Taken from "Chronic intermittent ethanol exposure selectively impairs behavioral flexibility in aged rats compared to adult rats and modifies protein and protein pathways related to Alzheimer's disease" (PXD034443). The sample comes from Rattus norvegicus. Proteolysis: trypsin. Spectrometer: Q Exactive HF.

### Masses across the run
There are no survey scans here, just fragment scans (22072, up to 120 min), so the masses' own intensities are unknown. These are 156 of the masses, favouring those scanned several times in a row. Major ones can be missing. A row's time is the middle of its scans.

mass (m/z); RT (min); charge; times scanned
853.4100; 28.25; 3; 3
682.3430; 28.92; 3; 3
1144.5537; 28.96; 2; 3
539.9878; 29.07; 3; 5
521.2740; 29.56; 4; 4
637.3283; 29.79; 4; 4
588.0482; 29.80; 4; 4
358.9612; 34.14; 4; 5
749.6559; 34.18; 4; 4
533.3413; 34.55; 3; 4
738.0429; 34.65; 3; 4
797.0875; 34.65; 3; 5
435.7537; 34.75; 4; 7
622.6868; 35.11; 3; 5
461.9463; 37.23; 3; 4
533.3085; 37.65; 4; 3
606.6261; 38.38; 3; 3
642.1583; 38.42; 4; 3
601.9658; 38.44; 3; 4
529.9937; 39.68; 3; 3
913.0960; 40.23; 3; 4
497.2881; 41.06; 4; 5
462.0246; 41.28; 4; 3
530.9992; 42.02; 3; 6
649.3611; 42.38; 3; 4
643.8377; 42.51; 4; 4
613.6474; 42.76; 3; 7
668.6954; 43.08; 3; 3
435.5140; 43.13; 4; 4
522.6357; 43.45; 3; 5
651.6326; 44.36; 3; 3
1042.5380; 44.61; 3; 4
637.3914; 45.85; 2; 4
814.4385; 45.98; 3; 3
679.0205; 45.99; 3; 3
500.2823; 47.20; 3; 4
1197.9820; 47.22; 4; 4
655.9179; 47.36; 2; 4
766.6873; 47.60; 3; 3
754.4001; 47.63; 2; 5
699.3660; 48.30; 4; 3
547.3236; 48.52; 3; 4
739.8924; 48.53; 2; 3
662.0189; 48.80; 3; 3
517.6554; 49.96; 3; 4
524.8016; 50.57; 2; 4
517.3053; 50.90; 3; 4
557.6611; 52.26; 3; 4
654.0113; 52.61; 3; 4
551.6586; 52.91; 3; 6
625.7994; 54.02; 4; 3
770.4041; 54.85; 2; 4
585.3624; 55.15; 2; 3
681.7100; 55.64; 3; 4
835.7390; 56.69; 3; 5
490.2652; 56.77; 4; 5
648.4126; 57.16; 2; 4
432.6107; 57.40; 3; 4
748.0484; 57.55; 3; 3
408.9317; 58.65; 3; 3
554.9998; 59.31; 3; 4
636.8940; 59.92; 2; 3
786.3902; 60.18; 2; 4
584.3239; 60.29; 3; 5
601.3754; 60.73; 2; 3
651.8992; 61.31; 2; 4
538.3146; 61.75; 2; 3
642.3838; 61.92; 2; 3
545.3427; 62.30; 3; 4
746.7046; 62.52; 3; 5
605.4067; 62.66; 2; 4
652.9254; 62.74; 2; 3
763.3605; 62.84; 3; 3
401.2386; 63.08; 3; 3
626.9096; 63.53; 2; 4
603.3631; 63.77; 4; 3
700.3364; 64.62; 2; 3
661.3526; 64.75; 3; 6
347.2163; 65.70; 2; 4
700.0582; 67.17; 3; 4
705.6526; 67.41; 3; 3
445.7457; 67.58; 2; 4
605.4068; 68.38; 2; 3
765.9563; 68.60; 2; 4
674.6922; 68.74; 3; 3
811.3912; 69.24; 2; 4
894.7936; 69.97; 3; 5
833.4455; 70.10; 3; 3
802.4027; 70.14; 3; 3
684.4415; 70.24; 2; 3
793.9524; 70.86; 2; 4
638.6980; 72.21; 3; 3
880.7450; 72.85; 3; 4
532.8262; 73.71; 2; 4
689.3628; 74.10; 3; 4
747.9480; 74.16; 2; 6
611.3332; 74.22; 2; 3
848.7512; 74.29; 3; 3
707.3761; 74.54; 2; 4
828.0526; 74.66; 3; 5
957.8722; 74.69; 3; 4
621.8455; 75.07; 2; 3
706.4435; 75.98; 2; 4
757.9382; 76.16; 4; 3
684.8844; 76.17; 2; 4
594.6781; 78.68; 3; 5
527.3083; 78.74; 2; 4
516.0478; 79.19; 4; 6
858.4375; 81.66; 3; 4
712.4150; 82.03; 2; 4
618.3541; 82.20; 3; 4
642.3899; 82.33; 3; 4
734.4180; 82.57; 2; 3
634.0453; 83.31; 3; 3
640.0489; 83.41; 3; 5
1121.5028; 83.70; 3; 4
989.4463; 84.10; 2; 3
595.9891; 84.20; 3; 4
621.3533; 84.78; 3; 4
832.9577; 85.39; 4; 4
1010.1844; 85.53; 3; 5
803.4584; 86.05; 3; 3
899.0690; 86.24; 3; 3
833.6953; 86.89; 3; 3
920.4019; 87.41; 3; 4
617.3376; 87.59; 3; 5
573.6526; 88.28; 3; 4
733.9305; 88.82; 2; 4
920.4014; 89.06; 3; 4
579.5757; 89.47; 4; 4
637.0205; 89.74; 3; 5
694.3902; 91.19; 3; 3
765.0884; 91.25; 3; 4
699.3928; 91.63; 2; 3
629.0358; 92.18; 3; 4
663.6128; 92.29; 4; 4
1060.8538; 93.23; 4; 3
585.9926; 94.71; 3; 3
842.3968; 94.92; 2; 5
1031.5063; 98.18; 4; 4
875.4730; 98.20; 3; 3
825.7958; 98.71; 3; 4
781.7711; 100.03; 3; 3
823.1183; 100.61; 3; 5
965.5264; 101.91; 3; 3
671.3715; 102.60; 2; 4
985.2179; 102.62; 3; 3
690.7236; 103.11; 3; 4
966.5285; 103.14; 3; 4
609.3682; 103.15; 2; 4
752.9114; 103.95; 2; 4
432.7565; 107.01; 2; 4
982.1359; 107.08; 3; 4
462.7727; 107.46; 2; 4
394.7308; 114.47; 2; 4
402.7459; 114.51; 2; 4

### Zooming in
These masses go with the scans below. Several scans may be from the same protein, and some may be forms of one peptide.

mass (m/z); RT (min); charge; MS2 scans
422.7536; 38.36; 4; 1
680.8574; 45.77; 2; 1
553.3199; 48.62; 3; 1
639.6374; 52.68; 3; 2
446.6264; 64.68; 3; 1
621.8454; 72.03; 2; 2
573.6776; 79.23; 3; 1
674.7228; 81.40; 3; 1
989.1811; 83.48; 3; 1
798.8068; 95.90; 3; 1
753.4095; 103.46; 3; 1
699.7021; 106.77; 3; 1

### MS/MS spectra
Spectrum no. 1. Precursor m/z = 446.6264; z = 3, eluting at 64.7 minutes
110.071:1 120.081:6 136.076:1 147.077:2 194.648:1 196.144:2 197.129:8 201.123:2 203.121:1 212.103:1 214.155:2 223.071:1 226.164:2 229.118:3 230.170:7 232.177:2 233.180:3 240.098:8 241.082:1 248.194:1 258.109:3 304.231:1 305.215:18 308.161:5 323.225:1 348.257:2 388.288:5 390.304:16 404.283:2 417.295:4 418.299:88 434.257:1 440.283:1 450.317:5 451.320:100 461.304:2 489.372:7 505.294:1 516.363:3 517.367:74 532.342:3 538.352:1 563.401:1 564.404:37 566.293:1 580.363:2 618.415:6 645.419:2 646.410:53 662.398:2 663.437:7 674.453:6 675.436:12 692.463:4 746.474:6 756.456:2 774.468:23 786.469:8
Peptide: [TMTpro]-LLDGALK[TMTpro]
Conf.: 70%
Marked peaks: int. LD-CO 201.123, y1++ 226.164, int. LD 229.118, cleaved tag 305.215, a1 390.304, b1 418.299, y1 451.320, y2 564.404, a3 618.415, b3 646.410, y4-H2O 674.453, y4-NH3 675.436, y4 692.463, a5 746.474, b5-H2O 756.456, b5 774.468

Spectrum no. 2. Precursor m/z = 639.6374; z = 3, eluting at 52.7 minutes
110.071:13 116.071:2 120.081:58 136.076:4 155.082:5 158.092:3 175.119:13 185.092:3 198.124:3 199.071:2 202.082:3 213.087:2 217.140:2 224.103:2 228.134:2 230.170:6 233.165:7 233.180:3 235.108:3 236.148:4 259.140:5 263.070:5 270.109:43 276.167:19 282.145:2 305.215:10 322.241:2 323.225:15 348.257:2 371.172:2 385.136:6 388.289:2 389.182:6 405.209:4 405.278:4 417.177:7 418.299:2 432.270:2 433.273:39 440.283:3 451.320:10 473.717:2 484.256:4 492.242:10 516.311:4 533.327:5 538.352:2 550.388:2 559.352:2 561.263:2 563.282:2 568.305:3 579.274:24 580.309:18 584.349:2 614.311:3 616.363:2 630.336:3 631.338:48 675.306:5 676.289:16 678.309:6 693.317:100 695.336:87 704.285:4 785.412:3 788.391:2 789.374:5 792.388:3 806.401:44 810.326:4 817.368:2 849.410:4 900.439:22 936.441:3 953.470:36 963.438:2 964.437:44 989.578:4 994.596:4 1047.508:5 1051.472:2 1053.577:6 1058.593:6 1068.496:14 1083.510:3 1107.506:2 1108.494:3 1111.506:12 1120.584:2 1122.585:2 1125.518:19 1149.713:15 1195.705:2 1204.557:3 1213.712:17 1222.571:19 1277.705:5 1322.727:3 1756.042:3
Peptide: [TMTpro]-QM[Oxidation]DPGDFINSSETR
Conf.: 99%
Marked peaks: imm(F) 120.081, int. PG 155.082, y1-NH3 158.092, y1 175.119, int. DP-CO 185.092, int. NS 202.082, int. DP 213.087, int. IN 228.134, y2-NH3 259.140, int. M[Oxidation]D 263.070, int. DPG 270.109, y2 276.167, cleaved tag 305.215, int. DPGD 385.136, y3 405.209, a1 405.278, int. PGDF 417.177, b1 433.273, y4 492.242, b2-CH4SO 516.311, y5-H2O 561.263, b2-NH3 563.282, y5 579.274, b2 580.309, b3-CH4SO 631.338, y6-H2O 675.306, y6-NH3 676.289, b3-NH3 678.309, y6 693.317, b3 695.336, b5-CH4SO 785.412, y7-H2O 788.391, y7-NH3 789.374, b4 792.388, y7 806.401, b5 849.410, b6-CH4SO 900.439, y8-NH3 936.441, y8 953.470, b6 964.437, b7-CH4SO 1047.508, y9-NH3 1051.472, y9 1068.496, a7 1083.510, y10-H2O 1107.506, y10-NH3 1108.494, b7 1111.506, y10 1125.518, y11-H2O 1204.557, y11 1222.571

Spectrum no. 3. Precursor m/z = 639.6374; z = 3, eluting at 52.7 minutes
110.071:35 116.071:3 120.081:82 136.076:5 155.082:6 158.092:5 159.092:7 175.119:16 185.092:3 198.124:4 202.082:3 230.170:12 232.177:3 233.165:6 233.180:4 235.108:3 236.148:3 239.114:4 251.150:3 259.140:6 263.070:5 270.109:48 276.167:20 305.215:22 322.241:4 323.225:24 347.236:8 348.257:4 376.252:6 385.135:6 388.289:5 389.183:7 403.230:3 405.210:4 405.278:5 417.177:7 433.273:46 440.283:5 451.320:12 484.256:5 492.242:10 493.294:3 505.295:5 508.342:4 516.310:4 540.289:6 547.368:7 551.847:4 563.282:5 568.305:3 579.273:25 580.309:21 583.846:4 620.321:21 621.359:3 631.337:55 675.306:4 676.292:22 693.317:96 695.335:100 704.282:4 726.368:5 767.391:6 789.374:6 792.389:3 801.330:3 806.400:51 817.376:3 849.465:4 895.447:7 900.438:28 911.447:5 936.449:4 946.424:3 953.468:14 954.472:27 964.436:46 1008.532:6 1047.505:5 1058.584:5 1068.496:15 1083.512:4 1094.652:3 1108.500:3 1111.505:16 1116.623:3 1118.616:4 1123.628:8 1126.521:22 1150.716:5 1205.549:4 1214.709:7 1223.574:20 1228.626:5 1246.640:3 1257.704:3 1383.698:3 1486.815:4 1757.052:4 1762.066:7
The same precursor as scan 2 and at about the same time. The peaks in common include that scan's y2, y3, y4, y5, y6, y7, y8 and y9.
Peptide: [TMTpro]-QM[Oxidation]DPGDFINSSETR
Conf.: 99%
Marked peaks: imm(F) 120.081, int. PG 155.082, y1-NH3 158.092, y1 175.119, int. NS 202.082, y2-NH3 259.140, int. M[Oxidation]D 263.070, int. DPG 270.109, y2 276.167, cleaved tag 305.215, int. DPGD 385.135, y3 405.210, a1 405.278, int. PGDF 417.177, b1 433.273, y4 492.242, b2-CH4SO 516.310, b2-NH3 563.282, y5 579.273, b2 580.309, b3-CH4SO 631.337, y6-H2O 675.306, y6-NH3 676.292, y6 693.317, b3 695.335, y7-NH3 789.374, b4 792.389, y7 806.400, b6-CH4SO 900.438, y8-NH3 936.449, b6-H2O 946.424, y8 953.468, b6 964.436, b7-CH4SO 1047.505, y9 1068.496, a7 1083.512, y10-NH3 1108.500, b7 1111.505, y11-NH3 1205.549

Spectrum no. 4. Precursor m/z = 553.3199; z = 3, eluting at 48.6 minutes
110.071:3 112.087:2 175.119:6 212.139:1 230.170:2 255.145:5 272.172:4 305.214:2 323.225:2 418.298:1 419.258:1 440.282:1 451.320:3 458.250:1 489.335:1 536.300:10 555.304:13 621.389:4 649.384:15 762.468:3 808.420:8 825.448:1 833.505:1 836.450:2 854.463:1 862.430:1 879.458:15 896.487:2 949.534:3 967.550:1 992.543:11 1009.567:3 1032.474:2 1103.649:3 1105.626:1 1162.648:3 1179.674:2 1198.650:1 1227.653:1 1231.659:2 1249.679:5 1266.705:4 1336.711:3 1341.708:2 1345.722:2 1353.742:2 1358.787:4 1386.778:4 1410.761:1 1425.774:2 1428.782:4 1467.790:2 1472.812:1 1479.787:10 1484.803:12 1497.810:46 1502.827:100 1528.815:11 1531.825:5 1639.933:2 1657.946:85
Peptide: [TMTpro]-SSGIIANRPWPR
Conf.: 99%
Marked peaks: imm(R-NH3) 112.087, y1 175.119, y2-NH3 255.145, y2 272.172, cleaved tag 305.214, y3 458.250, b3 536.300, y4 555.304, a4 621.389, b4 649.384, b5 762.468, y6-NH3 808.420, y6 825.448, b6 833.505, y7-NH3 879.458, y7 896.487, y8-NH3 992.543, y8 1009.567, b8 1103.649, y9-NH3 1105.626, y10-NH3 1162.648, y10 1179.674, y11-NH3 1249.679, y11 1266.705, a10 1358.787, b10 1386.778, precursor 1657.946

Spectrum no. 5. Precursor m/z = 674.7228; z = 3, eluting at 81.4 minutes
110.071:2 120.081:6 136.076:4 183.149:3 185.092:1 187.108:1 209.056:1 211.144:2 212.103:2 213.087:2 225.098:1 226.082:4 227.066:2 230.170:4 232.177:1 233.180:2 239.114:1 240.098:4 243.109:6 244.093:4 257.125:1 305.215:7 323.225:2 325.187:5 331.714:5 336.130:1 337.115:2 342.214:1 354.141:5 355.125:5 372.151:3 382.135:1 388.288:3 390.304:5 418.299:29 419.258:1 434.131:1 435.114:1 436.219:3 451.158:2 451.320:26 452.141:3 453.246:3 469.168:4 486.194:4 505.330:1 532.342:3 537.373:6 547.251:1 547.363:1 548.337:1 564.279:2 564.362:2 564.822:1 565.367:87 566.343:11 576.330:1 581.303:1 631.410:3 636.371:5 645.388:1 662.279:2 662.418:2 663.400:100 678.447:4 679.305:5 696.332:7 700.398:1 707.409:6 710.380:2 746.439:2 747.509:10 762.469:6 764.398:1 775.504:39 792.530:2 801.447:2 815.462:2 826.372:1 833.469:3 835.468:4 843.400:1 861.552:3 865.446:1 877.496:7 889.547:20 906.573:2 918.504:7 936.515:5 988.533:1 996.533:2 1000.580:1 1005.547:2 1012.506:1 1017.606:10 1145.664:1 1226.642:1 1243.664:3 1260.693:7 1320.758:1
Peptide: [TMTpro]-LFPLNQQDVPDK[TMTpro]
Conf.: 99%
Marked peaks: imm(F) 120.081, int. PL-CO 183.149, int. PD-CO 185.092, int. PL 211.144, int. PD 213.087, int. NQ 243.109, int. QD 244.093, int. QQ 257.125, cleaved tag 305.215, int. PLN 325.187, int. QQD 372.151, a1 390.304, b1 418.299, y1 451.320, int. PLNQ 453.246, int. NQQD 486.194, a2 537.373, y2-H2O 548.337, b2 565.367, y2 566.343, int. PLNQQ 581.303, y3-H2O 645.388, b3 662.418, y3 663.400, int. PLNQQD 696.332, a4 747.509, y4 762.469, b4 775.504, a5 861.552, y5 877.496, b5 889.547, y6-NH3 988.533, b6-NH3 1000.580, y6 1005.547, b6 1017.606, b7 1145.664, b8-NH3 1243.664, b8 1260.693

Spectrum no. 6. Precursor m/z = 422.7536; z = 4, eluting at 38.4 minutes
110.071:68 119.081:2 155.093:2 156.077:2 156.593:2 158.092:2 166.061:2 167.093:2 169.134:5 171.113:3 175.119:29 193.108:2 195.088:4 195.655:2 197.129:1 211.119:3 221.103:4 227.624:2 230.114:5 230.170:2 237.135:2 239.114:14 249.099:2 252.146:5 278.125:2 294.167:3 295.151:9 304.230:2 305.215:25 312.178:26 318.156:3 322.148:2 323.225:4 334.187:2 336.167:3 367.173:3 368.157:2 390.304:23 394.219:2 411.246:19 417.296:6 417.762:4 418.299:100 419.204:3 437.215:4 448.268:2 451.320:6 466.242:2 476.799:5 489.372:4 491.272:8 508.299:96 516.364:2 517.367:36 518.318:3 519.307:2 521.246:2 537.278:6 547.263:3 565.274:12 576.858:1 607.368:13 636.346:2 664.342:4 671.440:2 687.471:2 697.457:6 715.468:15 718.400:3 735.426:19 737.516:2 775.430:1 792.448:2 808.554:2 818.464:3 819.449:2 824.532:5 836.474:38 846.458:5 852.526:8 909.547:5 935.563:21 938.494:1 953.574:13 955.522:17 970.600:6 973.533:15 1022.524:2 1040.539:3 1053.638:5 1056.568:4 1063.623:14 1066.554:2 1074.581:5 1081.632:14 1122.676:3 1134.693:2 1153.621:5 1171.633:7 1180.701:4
Peptide: [TMTpro]-LVPTHTQVPVHR
Conf.: 99%
Marked peaks: imm(H) 110.071, y2++ 156.593, y1-NH3 158.092, int. VP-CO 169.134, y1 175.119, int. VP 197.129, int. TH-CO 211.119, int. TH-H2O 221.103, int. TQ 230.114, int. VH 237.135, int. TH 239.114, y2-H2O 294.167, y2-NH3 295.151, cleaved tag 305.215, y2 312.178, int. PTH-H2O 318.156, int. PVH 334.187, int. PTH 336.167, int. HTQ 367.173, a1 390.304, y3-NH3 394.219, y3 411.246, b5-H2O++ 417.762, b1 418.299, int. PTHT 437.215, int. HTQV 466.242, a2 489.372, y4-NH3 491.272, y4 508.299, b2 517.367, int. PTHTQ 565.274, y5 607.368, int. PTHTQV 664.342, a4 687.471, b4-H2O 697.457, b4 715.468, y6-NH3 718.400, y6 735.426, y7-H2O 818.464, y7-NH3 819.449, a5 824.532, y7 836.474, b5 852.526, b6-H2O 935.563, b6 953.574, y8-H2O 955.522, y8 973.533, a7 1053.638, y9-H2O 1056.568, b7-H2O 1063.623, y9 1074.581, b7 1081.632, y10-H2O 1153.621, y10 1171.633, b8 1180.701

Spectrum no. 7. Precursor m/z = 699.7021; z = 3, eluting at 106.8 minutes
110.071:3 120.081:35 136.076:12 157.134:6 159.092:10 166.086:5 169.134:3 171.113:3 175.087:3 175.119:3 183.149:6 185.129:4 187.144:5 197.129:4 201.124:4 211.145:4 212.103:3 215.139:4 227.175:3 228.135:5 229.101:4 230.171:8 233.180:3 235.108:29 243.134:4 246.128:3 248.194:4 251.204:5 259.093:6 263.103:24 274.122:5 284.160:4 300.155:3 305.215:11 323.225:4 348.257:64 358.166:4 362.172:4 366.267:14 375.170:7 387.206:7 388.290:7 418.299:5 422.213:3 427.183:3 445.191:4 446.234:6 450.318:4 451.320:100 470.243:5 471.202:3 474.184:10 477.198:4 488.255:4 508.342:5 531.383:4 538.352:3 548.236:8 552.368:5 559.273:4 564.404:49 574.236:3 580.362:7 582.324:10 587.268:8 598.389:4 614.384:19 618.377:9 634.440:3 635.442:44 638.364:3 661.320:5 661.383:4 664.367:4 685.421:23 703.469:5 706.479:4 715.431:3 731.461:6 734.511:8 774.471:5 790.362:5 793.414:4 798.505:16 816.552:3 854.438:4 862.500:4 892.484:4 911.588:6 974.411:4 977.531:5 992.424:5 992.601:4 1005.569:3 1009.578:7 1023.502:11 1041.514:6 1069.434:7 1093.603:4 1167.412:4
Peptide: DFVDALEDSLEEVALK[TMTpro]
Conf.: 99%
Marked peaks: imm(F) 120.081, a2 235.108, b2 263.103, int. DAL 300.155, cleaved tag 305.215, b3 362.172, int. LEDS 445.191, y1 451.320, b4 477.198, b5 548.236, y2 564.404, y3 635.442, b6 661.320, y4 734.511, b7 790.362, b9-H2O 974.411, b9 992.424, y6 992.601

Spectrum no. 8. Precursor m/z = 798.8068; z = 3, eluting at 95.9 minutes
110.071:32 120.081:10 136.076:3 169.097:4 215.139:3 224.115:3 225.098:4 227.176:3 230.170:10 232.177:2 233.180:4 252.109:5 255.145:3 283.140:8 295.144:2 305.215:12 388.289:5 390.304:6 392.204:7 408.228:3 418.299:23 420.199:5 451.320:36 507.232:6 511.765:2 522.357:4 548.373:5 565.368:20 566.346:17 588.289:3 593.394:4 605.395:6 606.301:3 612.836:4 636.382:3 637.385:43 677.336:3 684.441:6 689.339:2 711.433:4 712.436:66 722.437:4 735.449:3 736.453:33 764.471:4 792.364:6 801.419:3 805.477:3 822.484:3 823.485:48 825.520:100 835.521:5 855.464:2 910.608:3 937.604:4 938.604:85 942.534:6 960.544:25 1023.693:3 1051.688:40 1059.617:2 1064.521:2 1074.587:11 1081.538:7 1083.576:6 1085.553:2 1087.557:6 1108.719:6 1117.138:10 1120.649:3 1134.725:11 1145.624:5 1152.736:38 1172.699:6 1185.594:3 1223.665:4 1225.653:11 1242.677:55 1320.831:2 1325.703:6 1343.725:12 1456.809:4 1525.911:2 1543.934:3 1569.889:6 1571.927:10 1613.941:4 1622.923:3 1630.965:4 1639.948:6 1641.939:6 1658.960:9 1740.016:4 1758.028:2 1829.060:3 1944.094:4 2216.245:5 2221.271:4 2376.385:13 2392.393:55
Peptide: [TMTpro]-LFFILLTPANHSVADK[TMTpro]
Conf.: 99%
Marked peaks: imm(H) 110.071, imm(F) 120.081, int. PA 169.097, int. LT 215.139, int. NH-CO 224.115, int. HS 225.098, int. IL 227.176, int. NH 252.109, int. PAN 283.140, int. FF 295.144, cleaved tag 305.215, a1 390.304, int. FFI 408.228, b1 418.299, int. PANH 420.199, y1 451.320, int. PANHS 507.232, b2 565.368, y2 566.346, int. PANHSV 606.301, y9-H2O++ 612.836, y3 637.385, a3 684.441, b3 712.436, y4 736.453, y5-H2O 805.477, y5 823.485, b4 825.520, a5 910.608, b5 938.604, y6-H2O 942.534, y6 960.544, a6 1023.693, b6 1051.688, y7 1074.587, b7-H2O 1134.725, y8 1145.624, b7 1152.736, y9-NH3 1225.653, y9 1242.677, b9 1320.831, y10-H2O 1325.703, y10 1343.725, y11 1456.809, a11 1543.934, y12 1569.889, b11 1571.927, a12 1630.965, b12-NH3 1641.939, b12 1658.960, b13-H2O 1740.016, b13 1758.028, b14 1829.060, b15 1944.094

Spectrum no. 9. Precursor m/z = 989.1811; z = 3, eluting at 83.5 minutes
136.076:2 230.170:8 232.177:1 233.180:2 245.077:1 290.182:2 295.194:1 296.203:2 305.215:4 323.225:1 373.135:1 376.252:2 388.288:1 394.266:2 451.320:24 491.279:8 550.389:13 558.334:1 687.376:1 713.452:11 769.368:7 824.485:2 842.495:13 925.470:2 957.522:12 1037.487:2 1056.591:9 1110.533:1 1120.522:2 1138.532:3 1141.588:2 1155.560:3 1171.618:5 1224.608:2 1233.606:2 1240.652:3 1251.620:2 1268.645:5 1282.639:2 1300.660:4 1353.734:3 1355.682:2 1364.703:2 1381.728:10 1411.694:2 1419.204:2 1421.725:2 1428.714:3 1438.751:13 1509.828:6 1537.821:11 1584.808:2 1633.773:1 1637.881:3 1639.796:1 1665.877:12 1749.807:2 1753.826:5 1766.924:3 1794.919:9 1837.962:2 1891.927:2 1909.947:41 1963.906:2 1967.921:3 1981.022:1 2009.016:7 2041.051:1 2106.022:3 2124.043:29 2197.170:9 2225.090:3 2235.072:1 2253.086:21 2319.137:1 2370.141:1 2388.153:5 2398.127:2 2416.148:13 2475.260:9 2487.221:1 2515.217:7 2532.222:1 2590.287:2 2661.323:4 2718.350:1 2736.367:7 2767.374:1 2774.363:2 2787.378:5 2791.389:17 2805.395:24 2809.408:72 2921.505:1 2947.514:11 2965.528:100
Peptide: [TMTpro]-ADYDRETLLGVQEDVDEYVK[TMTpro]
Conf.: 99%
Marked peaks: imm(Y) 136.076, int. ED 245.077, cleaved tag 305.215, int. QED 373.135, b1 376.252, y1 451.320, b2 491.279, y2 550.389, y3 713.452, b4 769.368, y4-H2O 824.485, y4 842.495, b5 925.470, y5 957.522, b6-NH3 1037.487, y6 1056.591, b7-NH3 1138.532, b7 1155.560, y7 1171.618, a8 1240.652, b8-NH3 1251.620, b8 1268.645, y8-H2O 1282.639, y8 1300.660, a9 1353.734, b9-NH3 1364.703, b9 1381.728, y9-NH3 1411.694, b10-NH3 1421.725, y9 1428.714, b10 1438.751, a11 1509.828, b11 1537.821, y11 1584.808, a12 1637.881, b12 1665.877, a13 1766.924, b13 1794.919, b14-H2O 1891.927, b14 1909.947, a15 1981.022, b15 2009.016, y15 2041.051, b16-H2O 2106.022, b16 2124.043, y16 2197.170, a17 2225.090, b17-H2O 2235.072, b17 2253.086, a18 2388.153, b18-H2O 2398.127, b18 2416.148, y18 2475.260, a19 2487.221, b19 2515.217, y19 2590.287, precursor 2965.528

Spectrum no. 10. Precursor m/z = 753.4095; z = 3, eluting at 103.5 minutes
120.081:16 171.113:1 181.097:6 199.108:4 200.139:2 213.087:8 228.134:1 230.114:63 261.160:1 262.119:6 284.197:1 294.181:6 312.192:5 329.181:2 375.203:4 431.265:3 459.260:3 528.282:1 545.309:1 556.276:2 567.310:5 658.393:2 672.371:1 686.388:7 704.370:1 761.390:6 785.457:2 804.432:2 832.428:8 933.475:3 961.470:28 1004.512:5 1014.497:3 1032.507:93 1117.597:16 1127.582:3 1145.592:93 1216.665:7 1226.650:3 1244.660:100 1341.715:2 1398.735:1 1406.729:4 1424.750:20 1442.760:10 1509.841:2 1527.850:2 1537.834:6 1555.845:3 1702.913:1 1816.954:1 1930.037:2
Peptide: [TMTpro]-FDHGAEAIVPTLFNLVPN
Conf.: 99%
Marked peaks: imm(F) 120.081, int. PT-CO 171.113, int. PT-H2O 181.097, int. PT 199.108, int. NL-CO 200.139, y2-NH3 213.087, int. NL 228.134, y2 230.114, int. LF 261.160, int. FN 262.119, int. AIV 284.197, int. PTL-H2O 294.181, int. PTL 312.192, y3 329.181, int. LFN 375.203, int. PTLF 459.260, b2 567.310, int. PTLFNL 686.388, b3 704.370, b4 761.390, a5 804.432, b5 832.428, a6 933.475, b6 961.470, a7 1004.512, b7-H2O 1014.497, b7 1032.507, a8 1117.597, b8-H2O 1127.582, b8 1145.592, a9 1216.665, b9-H2O 1226.650, b9 1244.660, b10 1341.715, b11-H2O 1424.750, b11 1442.760, a12 1527.850, b12-H2O 1537.834, b12 1555.845, b13 1702.913, b14 1816.954, b15 1930.037

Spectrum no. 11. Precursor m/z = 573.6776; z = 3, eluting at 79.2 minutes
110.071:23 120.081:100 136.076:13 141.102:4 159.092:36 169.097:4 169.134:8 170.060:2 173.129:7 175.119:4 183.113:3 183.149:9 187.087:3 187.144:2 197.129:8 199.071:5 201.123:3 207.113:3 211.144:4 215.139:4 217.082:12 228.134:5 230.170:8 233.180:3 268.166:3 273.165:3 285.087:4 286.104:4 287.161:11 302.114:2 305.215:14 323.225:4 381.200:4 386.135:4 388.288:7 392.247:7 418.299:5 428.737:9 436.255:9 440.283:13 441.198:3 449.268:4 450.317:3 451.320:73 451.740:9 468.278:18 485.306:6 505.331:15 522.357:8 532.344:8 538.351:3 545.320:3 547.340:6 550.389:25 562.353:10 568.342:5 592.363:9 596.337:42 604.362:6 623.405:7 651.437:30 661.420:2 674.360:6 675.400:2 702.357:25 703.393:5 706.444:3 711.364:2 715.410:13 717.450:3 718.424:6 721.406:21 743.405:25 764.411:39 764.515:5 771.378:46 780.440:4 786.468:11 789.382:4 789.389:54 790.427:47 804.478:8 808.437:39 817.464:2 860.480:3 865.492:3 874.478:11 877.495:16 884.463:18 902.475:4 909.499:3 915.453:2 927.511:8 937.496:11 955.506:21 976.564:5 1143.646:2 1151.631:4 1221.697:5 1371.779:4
Peptide: [TMTpro]-SISESFLTVK[TMTpro]
Conf.: 99%
Marked peaks: imm(F) 120.081, cleaved tag 305.215, b1 392.247, y1 451.320, b2 505.331, y2 550.389, b3 592.363, y3 651.437, b4-H2O 703.393, b4 721.406, y4 764.515, a5 780.440, b5-H2O 790.427, b5 808.437, a6 927.511, b6-H2O 937.496, b6 955.506, b8-H2O 1151.631

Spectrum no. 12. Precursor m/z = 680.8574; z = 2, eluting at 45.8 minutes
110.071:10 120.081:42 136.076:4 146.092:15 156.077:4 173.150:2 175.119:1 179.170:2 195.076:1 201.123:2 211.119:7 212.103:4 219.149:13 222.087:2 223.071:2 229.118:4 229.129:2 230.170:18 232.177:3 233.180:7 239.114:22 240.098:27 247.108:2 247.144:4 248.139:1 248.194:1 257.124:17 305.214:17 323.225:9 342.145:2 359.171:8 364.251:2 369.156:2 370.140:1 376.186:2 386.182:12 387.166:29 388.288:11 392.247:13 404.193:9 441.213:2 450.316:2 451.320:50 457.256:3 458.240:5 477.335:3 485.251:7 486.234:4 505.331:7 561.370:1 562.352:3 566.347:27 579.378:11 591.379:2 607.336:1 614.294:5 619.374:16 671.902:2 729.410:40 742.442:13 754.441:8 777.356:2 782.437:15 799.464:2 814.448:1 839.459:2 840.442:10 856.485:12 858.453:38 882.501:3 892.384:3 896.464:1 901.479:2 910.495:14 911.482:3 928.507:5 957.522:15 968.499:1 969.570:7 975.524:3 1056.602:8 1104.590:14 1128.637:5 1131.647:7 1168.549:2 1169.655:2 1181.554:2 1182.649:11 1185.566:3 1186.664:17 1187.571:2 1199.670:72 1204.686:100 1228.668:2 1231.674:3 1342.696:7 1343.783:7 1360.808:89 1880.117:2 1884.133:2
Peptide: QQFVEYDK[TMTpro]
Conf.: 99%
Marked peaks: imm(F) 120.081, imm(Y) 136.076, a2 229.129, b2-H2O 239.114, b2-NH3 240.098, b2 257.124, cleaved tag 305.214, int. FVE 376.186, b3-H2O 386.182, b3-NH3 387.166, b3 404.193, y1 451.320, b4-H2O 485.251, b4-NH3 486.234, y2 566.347, b5-H2O 614.294, y3 729.410, b6-H2O 777.356, y4-H2O 840.442, y4 858.453, b7-H2O 892.384, y5 957.522, y6 1104.590

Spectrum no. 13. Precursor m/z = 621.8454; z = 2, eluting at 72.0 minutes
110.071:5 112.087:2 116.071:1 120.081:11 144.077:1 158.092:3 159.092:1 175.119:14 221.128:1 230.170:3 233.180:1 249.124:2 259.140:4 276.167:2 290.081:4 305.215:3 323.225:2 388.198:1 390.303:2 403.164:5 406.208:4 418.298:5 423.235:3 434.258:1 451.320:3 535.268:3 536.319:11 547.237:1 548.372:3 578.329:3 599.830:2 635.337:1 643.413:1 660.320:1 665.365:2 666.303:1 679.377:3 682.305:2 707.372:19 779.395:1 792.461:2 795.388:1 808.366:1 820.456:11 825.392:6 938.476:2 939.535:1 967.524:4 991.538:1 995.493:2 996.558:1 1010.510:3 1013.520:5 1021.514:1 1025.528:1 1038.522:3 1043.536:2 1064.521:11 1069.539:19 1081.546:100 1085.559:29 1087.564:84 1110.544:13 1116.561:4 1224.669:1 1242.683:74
Peptide: [TMTpro]-LC[Carbamidomethyl]EIFTR
Conf.: 99%
Marked peaks: imm(R-NH3) 112.087, imm(F) 120.081, y1-NH3 158.092, y1 175.119, y2-NH3 259.140, y2 276.167, cleaved tag 305.215, a1 390.303, int. C[Carbamidomethyl]EI 403.164, y3-NH3 406.208, b1 418.298, y3 423.235, y4 536.319, b2 578.329, y5 665.365, a3 679.377, b3 707.372, a4 792.461, y6-NH3 808.366, b4 820.456, y6 825.392, a5 939.535, b5 967.524, precursor 1242.683

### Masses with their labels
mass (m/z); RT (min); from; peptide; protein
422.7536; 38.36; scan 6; [TMTpro]-LVPTHTQVPVHR; Snx18
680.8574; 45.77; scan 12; QQFVEYDK[TMTpro]; Rcn2
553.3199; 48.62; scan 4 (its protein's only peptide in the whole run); [TMTpro]-SSGIIANRPWPR; Adcy2 (rests on one peptide)
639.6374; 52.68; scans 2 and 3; [TMTpro]-QM[Oxidation]DPGDFINSSETR; Clasp2
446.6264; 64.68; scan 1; [TMTpro]-LLDGALK[TMTpro] (uncertain); Clasp2, if the peptide is right
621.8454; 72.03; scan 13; [TMTpro]-LC[Carbamidomethyl]EIFTR; Clasp2
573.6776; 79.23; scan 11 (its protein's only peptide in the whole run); [TMTpro]-SISESFLTVK[TMTpro]; Ssh2 (rests on one peptide)
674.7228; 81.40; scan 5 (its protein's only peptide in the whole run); [TMTpro]-LFPLNQQDVPDK[TMTpro]; Eif2b1 (rests on one peptide)
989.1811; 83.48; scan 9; [TMTpro]-ADYDRETLLGVQEDVDEYVK[TMTpro]; Rcn2
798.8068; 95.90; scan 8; [TMTpro]-LFFILLTPANHSVADK[TMTpro]; Vps13a
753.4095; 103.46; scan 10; [TMTpro]-FDHGAEAIVPTLFNLVPN; Clasp2
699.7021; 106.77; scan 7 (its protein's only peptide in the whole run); DFVDALEDSLEEVALK[TMTpro]; Pbxip1 (rests on one peptide)

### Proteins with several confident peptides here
- Scans 2, 3, 10 and 13: 3 peptides of CLIP-associating protein 2 (Clasp2, Q99JD4). These scans cover residues 177-194, 688-694 and 798-811 of its 1286 residues. Scan 1 may belong here too.
- Scans 9 and 12: 2 peptides of Reticulocalbin-2 (Rcn2, Q62703). These scans cover residues 40-59 and 107-114 of its 320 residues.